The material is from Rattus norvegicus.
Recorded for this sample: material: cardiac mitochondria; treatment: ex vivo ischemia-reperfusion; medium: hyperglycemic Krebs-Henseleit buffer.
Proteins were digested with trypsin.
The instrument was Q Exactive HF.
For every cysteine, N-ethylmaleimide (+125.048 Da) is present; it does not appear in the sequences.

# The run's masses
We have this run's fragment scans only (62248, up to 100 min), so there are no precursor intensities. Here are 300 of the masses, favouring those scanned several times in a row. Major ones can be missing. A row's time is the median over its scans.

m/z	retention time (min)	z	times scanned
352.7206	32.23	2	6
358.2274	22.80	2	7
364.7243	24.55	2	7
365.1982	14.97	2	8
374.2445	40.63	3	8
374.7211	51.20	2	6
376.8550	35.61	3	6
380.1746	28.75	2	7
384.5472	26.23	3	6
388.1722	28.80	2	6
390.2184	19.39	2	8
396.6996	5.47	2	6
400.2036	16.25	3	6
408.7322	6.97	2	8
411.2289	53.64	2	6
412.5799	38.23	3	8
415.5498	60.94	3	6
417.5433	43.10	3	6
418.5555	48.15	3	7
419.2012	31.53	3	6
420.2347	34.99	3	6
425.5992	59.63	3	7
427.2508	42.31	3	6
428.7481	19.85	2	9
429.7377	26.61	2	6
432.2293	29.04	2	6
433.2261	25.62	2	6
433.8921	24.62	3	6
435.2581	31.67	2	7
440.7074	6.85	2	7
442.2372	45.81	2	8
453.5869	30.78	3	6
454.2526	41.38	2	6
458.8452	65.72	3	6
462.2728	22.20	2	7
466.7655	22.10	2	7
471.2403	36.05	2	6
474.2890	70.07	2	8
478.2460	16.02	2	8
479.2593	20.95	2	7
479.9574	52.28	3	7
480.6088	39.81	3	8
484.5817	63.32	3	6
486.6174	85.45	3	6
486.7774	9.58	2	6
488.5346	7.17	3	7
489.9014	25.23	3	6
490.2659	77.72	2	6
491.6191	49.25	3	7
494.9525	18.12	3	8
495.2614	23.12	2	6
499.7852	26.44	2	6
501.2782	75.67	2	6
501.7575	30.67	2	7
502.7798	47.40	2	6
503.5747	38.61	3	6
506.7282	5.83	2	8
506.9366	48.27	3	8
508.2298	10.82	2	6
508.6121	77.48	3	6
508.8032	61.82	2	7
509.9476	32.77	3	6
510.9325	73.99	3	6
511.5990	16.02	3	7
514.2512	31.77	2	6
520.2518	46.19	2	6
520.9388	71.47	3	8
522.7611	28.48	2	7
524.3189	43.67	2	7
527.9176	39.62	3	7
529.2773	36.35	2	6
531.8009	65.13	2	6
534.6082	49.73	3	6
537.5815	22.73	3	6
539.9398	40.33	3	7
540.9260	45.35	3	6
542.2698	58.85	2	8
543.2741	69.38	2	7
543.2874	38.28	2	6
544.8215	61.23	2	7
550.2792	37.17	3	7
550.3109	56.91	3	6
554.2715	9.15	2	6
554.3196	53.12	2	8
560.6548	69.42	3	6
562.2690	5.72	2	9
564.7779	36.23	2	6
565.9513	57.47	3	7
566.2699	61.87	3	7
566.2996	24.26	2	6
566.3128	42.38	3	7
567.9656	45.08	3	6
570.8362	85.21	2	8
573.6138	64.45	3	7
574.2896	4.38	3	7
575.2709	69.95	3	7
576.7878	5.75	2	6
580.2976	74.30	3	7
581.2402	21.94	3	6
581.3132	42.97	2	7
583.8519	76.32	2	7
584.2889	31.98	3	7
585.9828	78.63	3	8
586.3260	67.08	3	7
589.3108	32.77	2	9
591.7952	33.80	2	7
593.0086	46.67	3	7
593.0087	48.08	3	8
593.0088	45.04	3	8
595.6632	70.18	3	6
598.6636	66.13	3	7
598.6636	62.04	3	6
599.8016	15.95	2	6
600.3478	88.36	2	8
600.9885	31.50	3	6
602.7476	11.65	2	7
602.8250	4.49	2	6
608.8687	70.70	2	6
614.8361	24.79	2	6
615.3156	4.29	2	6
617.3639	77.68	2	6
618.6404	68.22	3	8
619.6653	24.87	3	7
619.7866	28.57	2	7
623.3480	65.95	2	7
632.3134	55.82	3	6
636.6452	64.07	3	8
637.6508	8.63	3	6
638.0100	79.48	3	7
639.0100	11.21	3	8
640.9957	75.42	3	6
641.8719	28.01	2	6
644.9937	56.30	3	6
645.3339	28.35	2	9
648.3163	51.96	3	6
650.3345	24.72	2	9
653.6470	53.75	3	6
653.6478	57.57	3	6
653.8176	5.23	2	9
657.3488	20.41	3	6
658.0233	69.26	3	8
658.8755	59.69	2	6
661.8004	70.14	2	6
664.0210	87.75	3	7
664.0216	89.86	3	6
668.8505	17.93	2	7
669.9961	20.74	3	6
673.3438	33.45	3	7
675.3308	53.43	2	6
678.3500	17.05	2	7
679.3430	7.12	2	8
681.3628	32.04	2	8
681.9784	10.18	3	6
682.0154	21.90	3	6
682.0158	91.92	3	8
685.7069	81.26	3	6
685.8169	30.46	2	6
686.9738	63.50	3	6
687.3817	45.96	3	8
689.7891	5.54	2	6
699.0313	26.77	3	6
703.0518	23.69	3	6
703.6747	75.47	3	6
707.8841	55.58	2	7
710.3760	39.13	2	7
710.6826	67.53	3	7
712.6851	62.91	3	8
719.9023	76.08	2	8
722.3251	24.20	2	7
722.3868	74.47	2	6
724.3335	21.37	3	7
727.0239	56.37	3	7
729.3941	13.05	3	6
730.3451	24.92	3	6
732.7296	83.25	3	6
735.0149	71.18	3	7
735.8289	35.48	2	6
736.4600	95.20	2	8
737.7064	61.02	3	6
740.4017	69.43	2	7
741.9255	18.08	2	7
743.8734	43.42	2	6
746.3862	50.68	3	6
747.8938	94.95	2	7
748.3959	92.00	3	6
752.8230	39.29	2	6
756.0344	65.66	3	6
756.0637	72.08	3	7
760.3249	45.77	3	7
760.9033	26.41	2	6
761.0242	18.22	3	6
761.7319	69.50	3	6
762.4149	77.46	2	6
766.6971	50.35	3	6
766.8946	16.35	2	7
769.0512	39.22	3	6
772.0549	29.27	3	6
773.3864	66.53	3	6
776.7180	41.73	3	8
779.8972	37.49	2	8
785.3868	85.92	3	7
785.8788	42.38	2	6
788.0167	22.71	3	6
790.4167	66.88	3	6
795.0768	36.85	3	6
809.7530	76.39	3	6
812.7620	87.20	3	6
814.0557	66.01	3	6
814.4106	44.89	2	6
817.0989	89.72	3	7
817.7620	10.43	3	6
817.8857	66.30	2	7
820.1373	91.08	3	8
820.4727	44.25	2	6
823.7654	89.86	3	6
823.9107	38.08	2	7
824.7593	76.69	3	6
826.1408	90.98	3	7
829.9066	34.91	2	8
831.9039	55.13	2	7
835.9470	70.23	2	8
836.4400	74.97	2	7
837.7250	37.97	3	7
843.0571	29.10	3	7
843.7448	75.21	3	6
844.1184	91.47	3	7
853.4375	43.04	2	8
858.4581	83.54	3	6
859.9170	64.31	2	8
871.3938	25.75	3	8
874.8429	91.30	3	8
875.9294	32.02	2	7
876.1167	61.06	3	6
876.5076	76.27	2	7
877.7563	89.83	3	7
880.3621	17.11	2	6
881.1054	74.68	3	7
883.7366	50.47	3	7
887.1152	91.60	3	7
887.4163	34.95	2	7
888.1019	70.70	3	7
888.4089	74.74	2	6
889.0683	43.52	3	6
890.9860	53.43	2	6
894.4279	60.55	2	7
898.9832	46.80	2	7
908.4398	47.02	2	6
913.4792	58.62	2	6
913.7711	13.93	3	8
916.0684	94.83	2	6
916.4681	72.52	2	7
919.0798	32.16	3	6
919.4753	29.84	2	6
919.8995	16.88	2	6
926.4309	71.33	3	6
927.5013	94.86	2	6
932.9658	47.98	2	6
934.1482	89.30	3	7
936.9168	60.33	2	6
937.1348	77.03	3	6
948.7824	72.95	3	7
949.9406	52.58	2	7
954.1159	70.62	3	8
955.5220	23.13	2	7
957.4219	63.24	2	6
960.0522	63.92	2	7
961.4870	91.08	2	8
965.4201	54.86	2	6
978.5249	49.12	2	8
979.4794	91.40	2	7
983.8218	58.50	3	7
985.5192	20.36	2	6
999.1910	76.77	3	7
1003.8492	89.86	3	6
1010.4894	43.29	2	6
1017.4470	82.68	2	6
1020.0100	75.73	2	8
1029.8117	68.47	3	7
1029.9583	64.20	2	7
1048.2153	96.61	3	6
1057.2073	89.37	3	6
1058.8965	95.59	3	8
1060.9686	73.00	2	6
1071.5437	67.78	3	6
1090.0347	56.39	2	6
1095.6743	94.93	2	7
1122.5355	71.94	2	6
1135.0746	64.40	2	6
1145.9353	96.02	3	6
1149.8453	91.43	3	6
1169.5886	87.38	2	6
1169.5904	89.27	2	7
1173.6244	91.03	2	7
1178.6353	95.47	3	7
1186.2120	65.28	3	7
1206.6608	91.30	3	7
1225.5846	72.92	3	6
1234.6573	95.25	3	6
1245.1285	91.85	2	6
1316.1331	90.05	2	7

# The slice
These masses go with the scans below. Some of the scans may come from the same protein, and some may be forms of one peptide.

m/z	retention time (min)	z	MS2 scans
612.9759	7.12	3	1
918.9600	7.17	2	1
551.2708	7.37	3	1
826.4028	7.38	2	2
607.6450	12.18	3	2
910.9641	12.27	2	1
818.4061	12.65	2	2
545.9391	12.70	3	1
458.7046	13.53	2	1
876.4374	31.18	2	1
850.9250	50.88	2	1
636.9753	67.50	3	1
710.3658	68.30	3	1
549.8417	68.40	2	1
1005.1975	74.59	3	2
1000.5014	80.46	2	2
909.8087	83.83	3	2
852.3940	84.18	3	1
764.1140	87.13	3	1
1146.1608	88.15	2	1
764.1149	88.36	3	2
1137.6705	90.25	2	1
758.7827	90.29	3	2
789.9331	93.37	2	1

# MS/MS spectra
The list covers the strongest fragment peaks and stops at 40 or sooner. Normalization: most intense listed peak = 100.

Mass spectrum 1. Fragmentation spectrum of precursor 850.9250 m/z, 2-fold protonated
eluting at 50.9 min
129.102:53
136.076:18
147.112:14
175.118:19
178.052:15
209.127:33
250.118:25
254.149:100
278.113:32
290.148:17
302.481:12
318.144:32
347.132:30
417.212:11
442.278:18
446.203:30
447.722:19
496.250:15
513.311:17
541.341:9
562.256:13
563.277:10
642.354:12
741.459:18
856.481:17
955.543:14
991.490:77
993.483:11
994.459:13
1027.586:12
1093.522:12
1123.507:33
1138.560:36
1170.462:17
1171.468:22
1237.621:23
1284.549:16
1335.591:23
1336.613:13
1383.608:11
Peptide: NYSVVFPHDEPLAGR
Match probability: 99%
Alternative assignments: -
Protein: Sarcosine dehydrogenase, mitochondrial (Sardh, Q64380)
Ion assignments:
175.118,y1
513.311,y5
642.354,y6
447.722,y8++
991.490,y9
496.250,y9++
1138.560,y10
1237.621,y11
278.113,b2
563.277,b5
347.132,b3-H2O
446.203,b4-H2O
250.118,a2
136.076,Y immonium

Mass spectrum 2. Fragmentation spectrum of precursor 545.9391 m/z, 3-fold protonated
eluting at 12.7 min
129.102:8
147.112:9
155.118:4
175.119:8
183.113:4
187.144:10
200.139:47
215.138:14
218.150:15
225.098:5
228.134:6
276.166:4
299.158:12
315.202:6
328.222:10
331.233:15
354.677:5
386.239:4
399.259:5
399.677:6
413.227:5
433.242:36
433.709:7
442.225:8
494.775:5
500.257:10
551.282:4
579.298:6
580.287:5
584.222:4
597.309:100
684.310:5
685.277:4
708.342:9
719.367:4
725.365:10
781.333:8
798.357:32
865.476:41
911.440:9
Peptide: LTSHMNNLQPSHTR
Match probability: 99%
Alternative assignments: -
Protein: NADH-ubiquinone oxidoreductase chain 4 (Mt-nd4, P05508)
Ion assignments:
175.119,y1
276.166,y2
413.227,y3
500.257,y4
597.309,y5
299.158,y5++
725.365,y6
215.138,b2
684.310,b6
798.357,b7
399.677,b7++
911.440,b8
579.298,y5-H2O
580.287,y5-NH3
708.342,y6-NH3
354.677,y6-NH3++
781.333,b7-NH3
187.144,a2
200.139,int. NL-CO
225.098,int. SH
228.134,int. NL

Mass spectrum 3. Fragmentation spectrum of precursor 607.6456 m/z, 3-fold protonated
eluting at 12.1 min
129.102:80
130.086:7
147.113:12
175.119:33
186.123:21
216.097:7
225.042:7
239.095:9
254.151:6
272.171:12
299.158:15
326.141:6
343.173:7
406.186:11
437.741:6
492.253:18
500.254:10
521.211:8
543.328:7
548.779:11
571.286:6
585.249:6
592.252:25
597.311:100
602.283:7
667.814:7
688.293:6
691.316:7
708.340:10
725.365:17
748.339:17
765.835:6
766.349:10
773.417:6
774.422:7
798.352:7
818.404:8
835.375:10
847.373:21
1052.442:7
Relative to scan 2, the neutral mass is about 185.12 Da heavier. Recurring here: that scan's y1, y4, y5, y5++ and y6.
Peptide: GKLTSHMNNLQPSHTR
Match probability: 90%
Alternative assignments: -
Protein: NADH-ubiquinone oxidoreductase chain 4 (Mt-nd4, P05508)
Ion assignments:
175.119,y1
500.254,y4
597.311,y5
299.158,y5++
725.365,y6
667.814,y11++
818.404,y14++
186.123,b2
548.779,b10++
708.340,y6-NH3

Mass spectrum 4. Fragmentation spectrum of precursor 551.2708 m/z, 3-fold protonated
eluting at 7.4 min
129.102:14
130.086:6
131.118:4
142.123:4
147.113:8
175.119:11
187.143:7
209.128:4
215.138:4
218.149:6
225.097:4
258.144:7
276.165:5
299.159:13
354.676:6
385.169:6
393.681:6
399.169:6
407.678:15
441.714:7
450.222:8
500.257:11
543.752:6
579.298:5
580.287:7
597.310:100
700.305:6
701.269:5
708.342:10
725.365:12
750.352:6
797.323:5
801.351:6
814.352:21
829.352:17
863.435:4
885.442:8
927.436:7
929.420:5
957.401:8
Against scan 2, this peptide measures about 16.00 Da heavier. Recurring here: scan 2's b2, y1, y2, y4, y5, y5++ and y6. Shifted by that mass, divided by the ion's charge: scan 2's b6 to 700.305, b7 to 814.352, b7++ to 407.678, b8 to 927.436.
Peptide: LTSHM[+15.9949]NNLQPSHTR
Match probability: 99%
Alternative assignments: -
Protein: NADH-ubiquinone oxidoreductase chain 4 (Mt-nd4, P05508)
Ion assignments:
175.119,y1
276.165,y2
500.257,y4
597.310,y5
299.159,y5++
725.365,y6
215.138,b2
700.305,b6
814.352,b7
407.678,b7++
927.436,b8
579.298,y5-H2O
580.287,y5-NH3
708.342,y6-NH3
354.676,y6-NH3++
750.352,b7-CH4SO
797.323,b7-NH3
399.169,b7-NH3++
863.435,b8-CH4SO
187.143,a2
225.097,int. SH

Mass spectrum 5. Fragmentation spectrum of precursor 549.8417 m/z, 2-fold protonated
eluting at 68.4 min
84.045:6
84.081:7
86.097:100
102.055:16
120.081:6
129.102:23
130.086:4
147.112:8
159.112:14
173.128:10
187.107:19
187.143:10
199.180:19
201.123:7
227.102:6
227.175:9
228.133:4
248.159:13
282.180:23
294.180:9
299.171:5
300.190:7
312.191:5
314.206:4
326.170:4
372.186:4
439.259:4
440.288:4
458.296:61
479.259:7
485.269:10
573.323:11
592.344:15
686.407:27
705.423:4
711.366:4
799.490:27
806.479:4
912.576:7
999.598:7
Peptide: VSIILDPLTK
Match probability: 99%
Alternative assignments: -
Protein: NADH-ubiquinone oxidoreductase chain 4 (Mt-nd4, P05508)
Ion assignments:
147.112,y1
248.159,y2
458.296,y4
573.323,y5
686.407,y6
799.490,y7
912.576,y8
999.598,y9
187.107,b2
300.190,b3
129.102,y1-H2O
130.086,y1-NH3
440.288,y4-H2O
282.180,b3-H2O
159.112,a2
173.128,int. SI-CO
199.180,int. II-CO
201.123,int. SI
227.175,int. II
312.191,int. PLT
314.206,int. SII
326.170,int. LDP
84.081,K-NH3 immonium
86.097,L/I immonium
Probable second peptide in the scan: LKGADPEETILNAFK [z=3] - y2 294.180, y4 479.259, b5 485.269, y5 592.344, y6 705.423, b7 711.366, y7 806.479

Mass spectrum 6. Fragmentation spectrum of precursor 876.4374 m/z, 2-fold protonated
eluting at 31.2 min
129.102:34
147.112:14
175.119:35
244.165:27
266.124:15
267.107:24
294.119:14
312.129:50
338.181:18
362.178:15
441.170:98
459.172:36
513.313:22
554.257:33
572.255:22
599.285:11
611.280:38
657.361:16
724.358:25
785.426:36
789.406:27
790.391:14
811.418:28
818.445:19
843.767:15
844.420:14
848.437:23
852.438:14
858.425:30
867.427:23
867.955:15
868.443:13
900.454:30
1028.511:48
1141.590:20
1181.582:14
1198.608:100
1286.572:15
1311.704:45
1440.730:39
Peptide: SSHELGIQDQGSPQLR
Match probability: 99%
Alternative assignments: -
Protein: GTPase IMAP family member 4 (Gimap4, Q8K3K9)
Ion assignments:
175.119,y1
513.313,y4
657.361,y6
785.426,y7
900.454,y8
1028.511,y9
1141.590,y10
1198.608,y11
1311.704,y12
1440.730,y13
789.406,y14++
312.129,b3
441.170,b4
554.257,b5
611.280,b6
724.358,b7
852.438,b8
1181.582,y11-NH3
294.119,b3-H2O
867.427,prec-H2O++
267.107,int. HE

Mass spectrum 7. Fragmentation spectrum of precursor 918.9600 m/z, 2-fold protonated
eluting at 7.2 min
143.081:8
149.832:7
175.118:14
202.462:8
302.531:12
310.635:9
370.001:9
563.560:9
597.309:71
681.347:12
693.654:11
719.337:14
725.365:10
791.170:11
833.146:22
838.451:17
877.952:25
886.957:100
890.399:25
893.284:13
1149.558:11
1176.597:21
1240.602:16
Against scan 3, this peptide measures about 15.99 Da heavier. Shared peaks include that scan's y1, y5 and y6.
Peptide: GKLTSHM[+15.9949]NNLQPSHTR
Match probability: 90%
Alternative assignments: -
Protein: NADH-ubiquinone oxidoreductase chain 4 (Mt-nd4, P05508)
Ion assignments:
175.118,y1
597.309,y5
725.365,y6
838.451,y7
719.337,y12++
1240.602,b11
886.957,prec-CH4SO++

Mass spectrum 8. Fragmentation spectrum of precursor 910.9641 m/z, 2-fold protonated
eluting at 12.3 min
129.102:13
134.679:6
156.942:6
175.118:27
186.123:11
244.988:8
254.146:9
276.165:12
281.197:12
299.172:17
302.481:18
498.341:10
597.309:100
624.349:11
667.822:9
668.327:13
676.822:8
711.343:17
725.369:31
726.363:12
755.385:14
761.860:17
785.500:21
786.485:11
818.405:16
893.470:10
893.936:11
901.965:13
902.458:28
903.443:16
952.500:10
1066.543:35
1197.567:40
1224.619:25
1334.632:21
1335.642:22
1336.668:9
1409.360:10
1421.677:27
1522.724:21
Same neutral mass as scan 3, at another charge and at about the same time. Shared peaks include that scan's b2, y1, y5, y6, y11++ and y14++.
Peptide: GKLTSHMNNLQPSHTR
Match probability: 99%
Alternative assignments: -
Protein: NADH-ubiquinone oxidoreductase chain 4 (Mt-nd4, P05508)
Ion assignments:
175.118,y1
276.165,y2
597.309,y5
725.369,y6
952.500,y8
1066.543,y9
1197.567,y10
1334.632,y11
667.822,y11++
1421.677,y12
711.343,y12++
1522.724,y13
761.860,y13++
818.405,y14++
186.123,b2
624.349,b6
755.385,b7
1224.619,b11
281.197,b3-H2O
901.965,prec-H2O++
902.458,prec-NH3++
668.327,y11++ isotope
1335.642,y11 isotope

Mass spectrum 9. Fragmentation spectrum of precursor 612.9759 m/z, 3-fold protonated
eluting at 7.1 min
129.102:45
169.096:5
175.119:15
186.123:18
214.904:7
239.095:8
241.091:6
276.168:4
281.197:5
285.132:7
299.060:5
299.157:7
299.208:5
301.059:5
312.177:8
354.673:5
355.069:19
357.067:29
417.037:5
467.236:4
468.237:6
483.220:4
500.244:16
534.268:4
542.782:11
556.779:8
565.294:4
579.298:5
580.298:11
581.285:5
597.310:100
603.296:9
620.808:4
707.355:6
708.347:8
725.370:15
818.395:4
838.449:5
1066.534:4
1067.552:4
Same neutral mass as scan 7, at another charge and at about the same time. Recurring here: that scan's y1, y5, y6 and y7.
Peptide: GKLTSHM[+15.9949]NNLQPSHTR
Match probability: 99%
Alternative assignments: -
Protein: NADH-ubiquinone oxidoreductase chain 4 (Mt-nd4, P05508)
Ion assignments:
175.119,y1
276.168,y2
597.310,y5
299.157,y5++
725.370,y6
838.449,y7
1066.534,y9
186.123,b2
299.208,b3
500.244,b9++
556.779,b10++
620.808,b11++
579.298,y5-H2O
707.355,y6-H2O
708.347,y6-NH3
354.673,y6-NH3++
468.237,y8-NH3++
169.096,b2-NH3
281.197,b3-H2O

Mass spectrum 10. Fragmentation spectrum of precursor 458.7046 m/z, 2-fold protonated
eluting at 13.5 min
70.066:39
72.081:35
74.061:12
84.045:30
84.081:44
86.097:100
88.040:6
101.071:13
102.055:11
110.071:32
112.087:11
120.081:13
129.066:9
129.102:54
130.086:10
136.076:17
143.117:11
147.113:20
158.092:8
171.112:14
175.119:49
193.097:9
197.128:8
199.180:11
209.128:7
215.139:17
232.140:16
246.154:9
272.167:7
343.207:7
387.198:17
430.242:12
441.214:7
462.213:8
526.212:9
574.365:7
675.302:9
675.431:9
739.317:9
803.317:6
Peptide: LGGYGM[+15.9949]M[+15.9949]R
Match probability: 60%
Alternative assignments: -
Protein: NADH-ubiquinone oxidoreductase chain 4 (Mt-nd4, P05508), if the peptide is right
Ion assignments:
175.119,y1
526.212,y4
803.317,y7
171.112,b2
158.092,y1-NH3
462.213,y4-CH4SO
739.317,y7-CH4SO
143.117,a2
86.097,L/I immonium
112.087,R-NH3 immonium
136.076,Y immonium

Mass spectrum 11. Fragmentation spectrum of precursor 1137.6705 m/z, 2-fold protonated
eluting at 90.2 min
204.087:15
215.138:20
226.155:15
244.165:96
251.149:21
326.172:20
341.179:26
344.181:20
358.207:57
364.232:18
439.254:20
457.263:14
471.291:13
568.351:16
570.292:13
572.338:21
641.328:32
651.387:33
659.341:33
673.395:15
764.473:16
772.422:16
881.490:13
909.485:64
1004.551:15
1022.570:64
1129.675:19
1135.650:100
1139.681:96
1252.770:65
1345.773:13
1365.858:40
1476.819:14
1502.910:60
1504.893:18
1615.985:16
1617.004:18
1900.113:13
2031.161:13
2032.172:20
Peptide: ELTLMALHIIPLMLLTINPK
Match probability: 99%
Alternative assignments: -
Protein: NADH-ubiquinone oxidoreductase chain 4 (Mt-nd4, P05508)
Ion assignments:
244.165,y2
358.207,y3
471.291,y4
572.338,y5
1139.681,y10
1252.770,y11
1365.858,y12
1502.910,y13
1615.985,y14
2032.172,y18
344.181,b3
457.263,b4
659.341,b6
772.422,b7
909.485,b8
1022.570,b9
1135.650,b10
1345.773,b12
673.395,b12++
1476.819,b13
2031.161,b18
226.155,y2-H2O
341.179,y3-NH3
326.172,b3-H2O
439.254,b4-H2O
570.292,b5-H2O
641.328,b6-H2O
1004.551,b9-H2O
215.138,a2
881.490,a8
251.149,int. LH
364.232,int. LHI
568.351,int. PLMLL

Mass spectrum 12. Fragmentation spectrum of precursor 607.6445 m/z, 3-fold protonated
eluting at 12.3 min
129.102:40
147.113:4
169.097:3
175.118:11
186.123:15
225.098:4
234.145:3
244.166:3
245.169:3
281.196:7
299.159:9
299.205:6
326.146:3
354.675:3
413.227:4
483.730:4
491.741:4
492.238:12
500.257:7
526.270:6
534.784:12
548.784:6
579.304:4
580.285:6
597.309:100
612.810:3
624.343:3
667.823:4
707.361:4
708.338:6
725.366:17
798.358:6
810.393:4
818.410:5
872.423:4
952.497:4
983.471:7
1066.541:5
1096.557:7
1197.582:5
Same neutral mass as scan 8, in a different charge state and at about the same time. Recurring here: scan 8's y1, y5, y6, y8, y9, y10, y11++ and y14++.
Peptide: GKLTSHMNNLQPSHTR
Match probability: 99%
Alternative assignments: -
Protein: NADH-ubiquinone oxidoreductase chain 4 (Mt-nd4, P05508)
Ion assignments:
175.118,y1
413.227,y3
500.257,y4
597.309,y5
299.159,y5++
725.366,y6
952.497,y8
1066.541,y9
1197.582,y10
667.823,y11++
818.410,y14++
186.123,b2
299.205,b3
624.343,b6
983.471,b9
492.238,b9++
1096.557,b10
548.784,b10++
612.810,b11++
579.304,y5-H2O
580.285,y5-NH3
707.361,y6-H2O
708.338,y6-NH3
354.675,y6-NH3++
169.097,b2-NH3
281.196,b3-H2O
483.730,b9-NH3++
225.098,int. SH
326.146,int. TSH

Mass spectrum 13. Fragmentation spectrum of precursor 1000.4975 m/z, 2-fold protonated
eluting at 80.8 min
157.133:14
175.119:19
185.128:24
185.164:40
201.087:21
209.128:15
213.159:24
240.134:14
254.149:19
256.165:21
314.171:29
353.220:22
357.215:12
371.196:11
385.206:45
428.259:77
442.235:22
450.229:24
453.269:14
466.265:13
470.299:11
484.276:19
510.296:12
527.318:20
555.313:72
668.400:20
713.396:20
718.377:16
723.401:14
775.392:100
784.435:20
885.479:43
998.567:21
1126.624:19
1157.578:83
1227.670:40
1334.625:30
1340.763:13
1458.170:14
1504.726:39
Peptide: ACGDSTLTQITAGLDPVGR
Match probability: 90%
Alternative assignments: -
Protein: Guanine nucleotide-binding protein G(I)/G(S)/G(T) subunit beta-2 (Gnb2, P54313)
Ion assignments:
175.119,y1
428.259,y4
713.396,y7
784.435,y8
885.479,y9
998.567,y10
1126.624,y11
1227.670,y12
1340.763,y13
254.149,int. PVG

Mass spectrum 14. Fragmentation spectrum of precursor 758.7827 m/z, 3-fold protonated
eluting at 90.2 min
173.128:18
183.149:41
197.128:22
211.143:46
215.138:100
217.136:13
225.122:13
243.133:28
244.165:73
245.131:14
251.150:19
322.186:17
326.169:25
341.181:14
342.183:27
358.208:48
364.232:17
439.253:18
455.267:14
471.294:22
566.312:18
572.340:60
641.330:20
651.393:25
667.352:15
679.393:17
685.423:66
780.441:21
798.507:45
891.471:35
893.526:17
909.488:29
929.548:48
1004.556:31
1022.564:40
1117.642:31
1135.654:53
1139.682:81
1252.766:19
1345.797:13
Same neutral mass as scan 11, at another charge and at about the same time. Shared peaks include scan 11's b10, b12, y2, y3, y4, y5, y10 and y11.
Peptide: ELTLMALHIIPLMLLTINPK
Match probability: 99%
Alternative assignments: -
Protein: NADH-ubiquinone oxidoreductase chain 4 (Mt-nd4, P05508)
Ion assignments:
244.165,y2
358.208,y3
471.294,y4
572.340,y5
685.423,y6
798.507,y7
929.548,y8
1139.682,y10
1252.766,y11
243.133,b2
909.488,b8
1022.564,b9
1135.654,b10
1345.797,b12
341.181,y3-NH3
225.122,b2-H2O
326.169,b3-H2O
439.253,b4-H2O
641.330,b6-H2O
891.471,b8-H2O
1004.556,b9-H2O
1117.642,b10-H2O
893.526,b16-H2O++
215.138,a2
183.149,int. IP-CO
211.143,int. IP
217.136,int. LM-CO
245.131,int. LM
251.150,int. LH
322.186,int. ALH
342.183,int. PLM
364.232,int. LHI
455.267,int. IPLM

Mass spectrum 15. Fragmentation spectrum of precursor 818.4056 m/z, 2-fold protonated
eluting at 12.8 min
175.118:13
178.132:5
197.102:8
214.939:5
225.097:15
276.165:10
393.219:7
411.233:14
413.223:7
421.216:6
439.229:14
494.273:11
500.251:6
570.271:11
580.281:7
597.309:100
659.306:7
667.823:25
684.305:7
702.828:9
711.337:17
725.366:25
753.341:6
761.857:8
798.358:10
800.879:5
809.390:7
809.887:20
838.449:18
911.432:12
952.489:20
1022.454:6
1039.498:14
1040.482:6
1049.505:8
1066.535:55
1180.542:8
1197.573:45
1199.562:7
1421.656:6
The same neutral mass as scan 2, in a different charge state and at about the same time. Shared peaks include scan 2's b7, b8, y1, y2, y3, y4, y5 and y6.
Peptide: LTSHMNNLQPSHTR
Match probability: 99%
Alternative assignments: -
Protein: NADH-ubiquinone oxidoreductase chain 4 (Mt-nd4, P05508)
Ion assignments:
175.118,y1
276.165,y2
413.223,y3
500.251,y4
597.309,y5
725.366,y6
838.449,y7
952.489,y8
1066.535,y9
1197.573,y10
667.823,y11++
1421.656,y12
711.337,y12++
761.857,y13++
439.229,b4
570.271,b5
684.305,b6
798.358,b7
911.432,b8
1039.498,b9
580.281,y5-NH3
1049.505,y9-NH3
1180.542,y10-NH3
659.306,y11-NH3++
702.828,y12-NH3++
753.341,y13-NH3++
421.216,b4-H2O
1022.454,b9-NH3
411.233,a4
809.390,prec-H2O++
809.887,prec-NH3++
197.102,int. SH-CO
225.097,int. SH

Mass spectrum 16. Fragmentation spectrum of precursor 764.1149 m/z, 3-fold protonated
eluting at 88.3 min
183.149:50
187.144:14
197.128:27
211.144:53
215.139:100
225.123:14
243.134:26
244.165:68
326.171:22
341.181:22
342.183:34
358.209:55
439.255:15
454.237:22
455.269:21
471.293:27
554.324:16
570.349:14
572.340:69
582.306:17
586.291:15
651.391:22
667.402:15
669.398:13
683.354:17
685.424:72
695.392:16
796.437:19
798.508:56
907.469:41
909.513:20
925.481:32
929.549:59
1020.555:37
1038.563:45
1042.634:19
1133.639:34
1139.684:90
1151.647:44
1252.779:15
Against scan 11, this peptide measures about 16.00 Da heavier. Recurring here: that scan's y2, y3, y4, y5, y10 and y11. Shifted by that mass: that scan's b8 to 925.481, b9 to 1038.563, b10 to 1151.647.
Peptide: ELTLM[+15.9949]ALHIIPLMLLTINPK
Match probability: 99%
Alternative assignments: -
Protein: NADH-ubiquinone oxidoreductase chain 4 (Mt-nd4, P05508)
Ion assignments:
244.165,y2
358.209,y3
471.293,y4
572.340,y5
685.424,y6
798.508,y7
929.549,y8
1042.634,y9
1139.684,y10
570.349,y10++
1252.779,y11
243.134,b2
925.481,b8
1038.563,b9
1151.647,b10
341.181,y3-NH3
554.324,y5-H2O
225.123,b2-H2O
326.171,b3-H2O
439.255,b4-H2O
586.291,b5-H2O
907.469,b8-H2O
454.237,b8-H2O++
1020.555,b9-H2O
1133.639,b10-H2O
215.139,a2
183.149,int. IP-CO
211.144,int. IP
342.183,int. PLM
455.269,int. IPLM
669.398,int. PLMLLT

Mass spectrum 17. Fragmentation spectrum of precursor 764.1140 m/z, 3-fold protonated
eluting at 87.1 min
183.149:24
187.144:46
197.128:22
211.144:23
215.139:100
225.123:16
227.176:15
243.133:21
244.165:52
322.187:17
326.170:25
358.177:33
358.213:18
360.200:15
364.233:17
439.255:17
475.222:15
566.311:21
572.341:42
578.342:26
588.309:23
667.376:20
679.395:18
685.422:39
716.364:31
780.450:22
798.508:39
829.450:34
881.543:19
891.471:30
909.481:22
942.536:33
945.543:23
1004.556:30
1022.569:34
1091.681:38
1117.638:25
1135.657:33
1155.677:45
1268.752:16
The same precursor as scan 16. A modification may sit on another residue here, which would move the fragments between the two sites. The peaks in common include scan 16's b2, y2, y3, y5, y6 and y7.
Peptide: ELTLMALHIIPLM[+15.9949]LLTINPK
Match probability: 99%
Alternative assignments: -
Protein: NADH-ubiquinone oxidoreductase chain 4 (Mt-nd4, P05508)
Ion assignments:
244.165,y2
358.213,y3
572.341,y5
685.422,y6
798.508,y7
945.543,y8
1155.677,y10
578.342,y10++
1268.752,y11
243.133,b2
588.309,b5
909.481,b8
1022.569,b9
1135.657,b10
881.543,y8-CH4SO
1091.681,y10-CH4SO
225.123,b2-H2O
326.170,b3-H2O
439.255,b4-H2O
891.471,b8-H2O
1004.556,b9-H2O
1117.638,b10-H2O
215.139,a2
183.149,int. IP-CO
211.144,int. IP
227.176,int. II
322.187,int. ALH
358.177,int. PLM[+15.9949]
364.233,int. LHI

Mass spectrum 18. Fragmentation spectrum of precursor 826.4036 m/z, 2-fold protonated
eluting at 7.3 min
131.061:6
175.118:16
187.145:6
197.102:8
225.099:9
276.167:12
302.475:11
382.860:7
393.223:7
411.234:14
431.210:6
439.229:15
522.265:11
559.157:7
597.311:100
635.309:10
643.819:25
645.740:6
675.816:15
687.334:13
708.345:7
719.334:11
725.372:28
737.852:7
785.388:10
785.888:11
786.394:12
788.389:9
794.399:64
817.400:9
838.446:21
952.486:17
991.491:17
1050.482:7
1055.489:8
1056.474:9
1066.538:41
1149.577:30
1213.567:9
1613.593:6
The same neutral mass as scan 4, in a different charge state and at about the same time. The peaks in common include scan 4's y1, y2, y5 and y6.
Peptide: LTSHM[+15.9949]NNLQPSHTR
Match probability: 99%
Alternative assignments: -
Protein: NADH-ubiquinone oxidoreductase chain 4 (Mt-nd4, P05508)
Ion assignments:
175.118,y1
276.167,y2
597.311,y5
725.372,y6
838.446,y7
952.486,y8
1066.538,y9
1213.567,y10
675.816,y11++
719.334,y12++
439.229,b4
1055.489,b9
708.345,y6-NH3
1149.577,y10-CH4SO
643.819,y11-CH4SO++
687.334,y12-CH4SO++
522.265,b5-CH4SO
991.491,b9-CH4SO
187.145,a2
411.234,a4
794.399,prec-CH4SO++
817.400,prec-H2O++
197.102,int. SH-CO
225.099,int. SH

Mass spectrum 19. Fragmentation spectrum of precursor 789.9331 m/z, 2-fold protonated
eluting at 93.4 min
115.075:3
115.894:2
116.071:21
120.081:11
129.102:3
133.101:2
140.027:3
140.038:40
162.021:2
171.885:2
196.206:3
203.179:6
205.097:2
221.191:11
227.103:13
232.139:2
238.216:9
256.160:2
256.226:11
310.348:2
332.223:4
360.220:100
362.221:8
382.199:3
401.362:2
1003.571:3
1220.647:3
Peptide: none found

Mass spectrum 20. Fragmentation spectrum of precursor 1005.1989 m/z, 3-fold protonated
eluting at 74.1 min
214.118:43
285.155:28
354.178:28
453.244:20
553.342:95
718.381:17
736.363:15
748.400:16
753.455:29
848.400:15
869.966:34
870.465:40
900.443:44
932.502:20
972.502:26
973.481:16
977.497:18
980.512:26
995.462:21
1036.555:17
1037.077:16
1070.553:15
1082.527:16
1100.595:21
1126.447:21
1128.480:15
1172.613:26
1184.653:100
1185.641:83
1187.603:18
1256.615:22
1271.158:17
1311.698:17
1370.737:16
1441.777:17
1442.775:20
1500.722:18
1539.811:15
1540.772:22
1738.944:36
Peptide: NVASVCLQIGYPTVASVPHSIINGYKR picked at isotope +2
Match probability: 90%
Alternative assignments: -
Protein: Large ribosomal subunit protein uL10 (Rplp0, P19945)
Ion assignments:
1184.653,y10
1370.737,y12
1441.777,y13
1738.944,y16
869.966,y16++
1036.555,y19++
1100.595,y20++
1271.158,y22++
214.118,b2
285.155,b3
1070.553,y9-NH3
1311.698,y23-H2O++
354.178,b4-H2O
453.244,b5-H2O
1256.615,b11-NH3
870.465,y16++ isotope
1442.775,y13 isotope

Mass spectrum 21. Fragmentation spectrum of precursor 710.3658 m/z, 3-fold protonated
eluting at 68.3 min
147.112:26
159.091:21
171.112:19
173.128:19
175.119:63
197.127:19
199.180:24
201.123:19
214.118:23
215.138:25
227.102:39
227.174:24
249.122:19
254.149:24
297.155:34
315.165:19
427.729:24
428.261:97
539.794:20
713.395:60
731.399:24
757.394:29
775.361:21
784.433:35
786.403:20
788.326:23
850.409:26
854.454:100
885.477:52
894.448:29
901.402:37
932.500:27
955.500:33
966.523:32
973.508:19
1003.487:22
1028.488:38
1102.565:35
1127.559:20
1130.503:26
Peptide: KACGDSTLTQITAGLDPVGR picked at isotope +1
Match probability: 90%
Alternative assignments: -
Protein: Guanine nucleotide-binding protein G(I)/G(S)/G(T) subunit beta-2 (Gnb2, P54313)
Ion assignments:
175.119,y1
428.261,y4
713.395,y7
784.433,y8
885.477,y9
788.326,b7
901.402,b8
1130.503,b10
254.149,int. PVG

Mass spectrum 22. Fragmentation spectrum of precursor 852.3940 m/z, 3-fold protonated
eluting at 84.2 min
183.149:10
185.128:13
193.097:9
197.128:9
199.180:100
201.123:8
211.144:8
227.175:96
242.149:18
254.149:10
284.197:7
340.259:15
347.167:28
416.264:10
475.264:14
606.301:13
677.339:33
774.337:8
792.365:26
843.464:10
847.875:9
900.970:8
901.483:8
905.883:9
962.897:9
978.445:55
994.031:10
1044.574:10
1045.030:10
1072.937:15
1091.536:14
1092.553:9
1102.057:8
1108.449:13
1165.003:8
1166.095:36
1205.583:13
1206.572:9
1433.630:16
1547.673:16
Peptide: LLLAGYDDFNCNIWDAMKGDR
Match probability: 99%
Alternative assignments: -
Protein: Guanine nucleotide-binding protein G(I)/G(S)/G(T) subunit beta-2 (Gnb2, P54313)
Ion assignments:
347.167,y3
475.264,y4
606.301,y5
677.339,y6
792.365,y7
978.445,y8
1091.536,y9
1205.583,y10
1433.630,y11
1547.673,y12
774.337,y12++
847.875,y13++
962.897,y15++
1072.937,y17++
1108.449,y18++
1165.003,y19++
227.175,b2
340.259,b3
199.180,a2
185.128,int. LA
242.149,int. LAG

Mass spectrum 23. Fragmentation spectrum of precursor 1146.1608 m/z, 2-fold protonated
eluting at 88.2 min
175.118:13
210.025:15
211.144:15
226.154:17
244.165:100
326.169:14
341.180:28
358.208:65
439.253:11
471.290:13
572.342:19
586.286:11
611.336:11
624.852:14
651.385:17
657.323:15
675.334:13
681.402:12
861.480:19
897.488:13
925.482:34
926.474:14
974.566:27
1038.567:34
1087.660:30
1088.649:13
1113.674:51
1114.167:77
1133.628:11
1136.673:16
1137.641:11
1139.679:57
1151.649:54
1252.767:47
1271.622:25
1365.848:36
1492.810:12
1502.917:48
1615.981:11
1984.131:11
Peptide: ELTLM[+15.9949]ALHIIPLMLLTINPK picked at isotope +1
Match probability: 99%
Alternative assignments: -
Protein: NADH-ubiquinone oxidoreductase chain 4 (Mt-nd4, P05508)
Ion assignments:
244.165,y2
358.208,y3
471.290,y4
572.342,y5
1139.679,y10
1252.767,y11
1365.848,y12
1502.917,y13
1615.981,y14
675.334,b6
925.482,b8
1038.567,b9
1151.649,b10
624.852,b11++
681.402,b12++
1492.810,b13
226.154,y2-H2O
341.180,y3-NH3
326.169,b3-H2O
439.253,b4-H2O
586.286,b5-H2O
611.336,b6-CH4SO
657.323,b6-H2O
861.480,b8-CH4SO
974.566,b9-CH4SO
1133.628,b10-H2O
897.488,a8
1136.673,prec-H2O++
211.144,int. IP

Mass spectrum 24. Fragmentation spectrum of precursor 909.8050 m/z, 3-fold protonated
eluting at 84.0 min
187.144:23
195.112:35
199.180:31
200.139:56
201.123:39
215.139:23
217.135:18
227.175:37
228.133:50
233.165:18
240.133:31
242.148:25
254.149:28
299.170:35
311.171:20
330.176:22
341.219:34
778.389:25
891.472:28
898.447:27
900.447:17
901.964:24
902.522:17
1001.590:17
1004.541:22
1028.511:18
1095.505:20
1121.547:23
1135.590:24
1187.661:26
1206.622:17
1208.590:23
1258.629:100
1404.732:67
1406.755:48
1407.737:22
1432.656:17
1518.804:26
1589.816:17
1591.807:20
Peptide: LSFVGELGWELHVPQASCLPVYR picked at isotope +2
Match probability: 50%
Alternative assignments: LQESTQTVQSLHGSTRALGNSNRDK (confidence 5%)
Protein: Sarcosine dehydrogenase, mitochondrial (Sardh, Q64380), if the peptide is right
Ion assignments, taking the likeliest candidate:
1258.629,y10
201.123,b2
1589.816,y13-H2O
330.176,b3-H2O

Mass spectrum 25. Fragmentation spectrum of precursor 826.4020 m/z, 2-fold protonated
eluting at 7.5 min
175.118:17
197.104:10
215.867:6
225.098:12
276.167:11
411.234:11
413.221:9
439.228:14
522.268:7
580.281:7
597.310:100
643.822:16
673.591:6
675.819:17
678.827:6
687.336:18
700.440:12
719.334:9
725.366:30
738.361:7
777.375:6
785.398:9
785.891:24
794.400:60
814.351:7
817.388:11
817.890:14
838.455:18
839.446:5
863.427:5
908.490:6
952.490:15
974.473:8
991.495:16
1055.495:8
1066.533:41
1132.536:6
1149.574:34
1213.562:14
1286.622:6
The same neutral mass as scan 4, at another charge and at about the same time. Recurring here: that scan's b7, y1, y2, y5 and y6.
Peptide: LTSHM[+15.9949]NNLQPSHTR
Match probability: 99%
Alternative assignments: -
Protein: NADH-ubiquinone oxidoreductase chain 4 (Mt-nd4, P05508)
Ion assignments:
175.118,y1
276.167,y2
413.221,y3
597.310,y5
725.366,y6
838.455,y7
952.490,y8
1066.533,y9
1213.562,y10
675.819,y11++
719.334,y12++
439.228,b4
814.351,b7
1055.495,b9
580.281,y5-NH3
1149.574,y10-CH4SO
1286.622,y11-CH4SO
643.822,y11-CH4SO++
687.336,y12-CH4SO++
522.268,b5-CH4SO
991.495,b9-CH4SO
411.234,a4
794.400,prec-CH4SO++
817.388,prec-H2O++
817.890,prec-NH3++
197.104,int. SH-CO
225.098,int. SH

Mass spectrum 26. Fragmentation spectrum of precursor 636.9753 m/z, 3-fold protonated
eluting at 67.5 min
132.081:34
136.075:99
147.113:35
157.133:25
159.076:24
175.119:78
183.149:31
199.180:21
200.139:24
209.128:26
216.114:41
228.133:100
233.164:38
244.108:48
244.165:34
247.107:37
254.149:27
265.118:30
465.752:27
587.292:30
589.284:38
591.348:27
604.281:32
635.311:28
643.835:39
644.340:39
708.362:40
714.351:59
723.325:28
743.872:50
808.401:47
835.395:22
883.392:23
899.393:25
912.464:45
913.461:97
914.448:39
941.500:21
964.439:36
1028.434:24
Peptide: EYEAEIQDLRDELER picked at isotope +1
Match probability: 99%
Alternative assignments: -
Protein: GTPase IMAP family member 4 (Gimap4, Q8K3K9)
Ion assignments:
175.119,y1
209.128,y3++
465.752,y7++
587.292,y9++
643.835,y10++
708.362,y11++
743.872,y12++
808.401,y13++
913.461,y7-NH3
265.118,a2
136.075,Y immonium
644.340,y10++ isotope

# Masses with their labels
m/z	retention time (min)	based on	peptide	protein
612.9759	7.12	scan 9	GKLTSHM[+15.9949]NNLQPSHTR	Mt-nd4
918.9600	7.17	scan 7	GKLTSHM[+15.9949]NNLQPSHTR	Mt-nd4
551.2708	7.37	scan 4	LTSHM[+15.9949]NNLQPSHTR	Mt-nd4
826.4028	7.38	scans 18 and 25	LTSHM[+15.9949]NNLQPSHTR	Mt-nd4
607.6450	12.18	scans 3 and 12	GKLTSHMNNLQPSHTR	Mt-nd4
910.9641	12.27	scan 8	GKLTSHMNNLQPSHTR	Mt-nd4
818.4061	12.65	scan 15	LTSHMNNLQPSHTR	Mt-nd4
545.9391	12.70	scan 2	LTSHMNNLQPSHTR	Mt-nd4
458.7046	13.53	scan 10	LGGYGM[+15.9949]M[+15.9949]R (uncertain)	Mt-nd4, if the peptide is right
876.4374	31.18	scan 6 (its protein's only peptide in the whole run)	SSHELGIQDQGSPQLR	Gimap4 (rests on one peptide)
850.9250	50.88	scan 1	NYSVVFPHDEPLAGR	Sardh
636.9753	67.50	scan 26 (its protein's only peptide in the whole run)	EYEAEIQDLRDELER picked at isotope +1	Gimap4 (rests on one peptide)
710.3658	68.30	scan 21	KACGDSTLTQITAGLDPVGR picked at isotope +1	Gnb2
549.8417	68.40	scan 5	VSIILDPLTK	Mt-nd4
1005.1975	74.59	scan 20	NVASVCLQIGYPTVASVPHSIINGYKR picked at isotope +2	Rplp0
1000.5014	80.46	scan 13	ACGDSTLTQITAGLDPVGR	Gnb2
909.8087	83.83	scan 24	LSFVGELGWELHVPQASCLPVYR picked at isotope +2 (only a guess)	Sardh, if the peptide is right
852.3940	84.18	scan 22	LLLAGYDDFNCNIWDAMKGDR	Gnb2
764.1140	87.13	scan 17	ELTLMALHIIPLM[+15.9949]LLTINPK	Mt-nd4
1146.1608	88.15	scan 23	ELTLM[+15.9949]ALHIIPLMLLTINPK picked at isotope +1	Mt-nd4
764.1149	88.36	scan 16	ELTLM[+15.9949]ALHIIPLMLLTINPK	Mt-nd4
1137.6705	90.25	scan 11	ELTLMALHIIPLMLLTINPK	Mt-nd4
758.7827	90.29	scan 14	ELTLMALHIIPLMLLTINPK	Mt-nd4
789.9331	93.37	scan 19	unknown	-

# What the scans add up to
- Scans 2, 3, 4, 5, 7, 8, 9, 11, 12, 14, 15, 16, 17, 18, 23 and 25: 4 peptides of NADH-ubiquinone oxidoreductase chain 4 (Mt-nd4, P05508). These scans cover residues 246-255 and 417-452 of its 459 residues. Scan 10 may belong here too.
- Scans 6 and 26: 2 peptides of GTPase IMAP family member 4 (Gimap4, Q8K3K9). These scans cover residues 17-32 and 258-272 of its 310 residues.
- Scans 13, 21 and 22: 3 peptides of Guanine nucleotide-binding protein G(I)/G(S)/G(T) subunit beta-2 (Gnb2, P54313). These scans cover residues 23-42 and 284-304 of its 340 residues.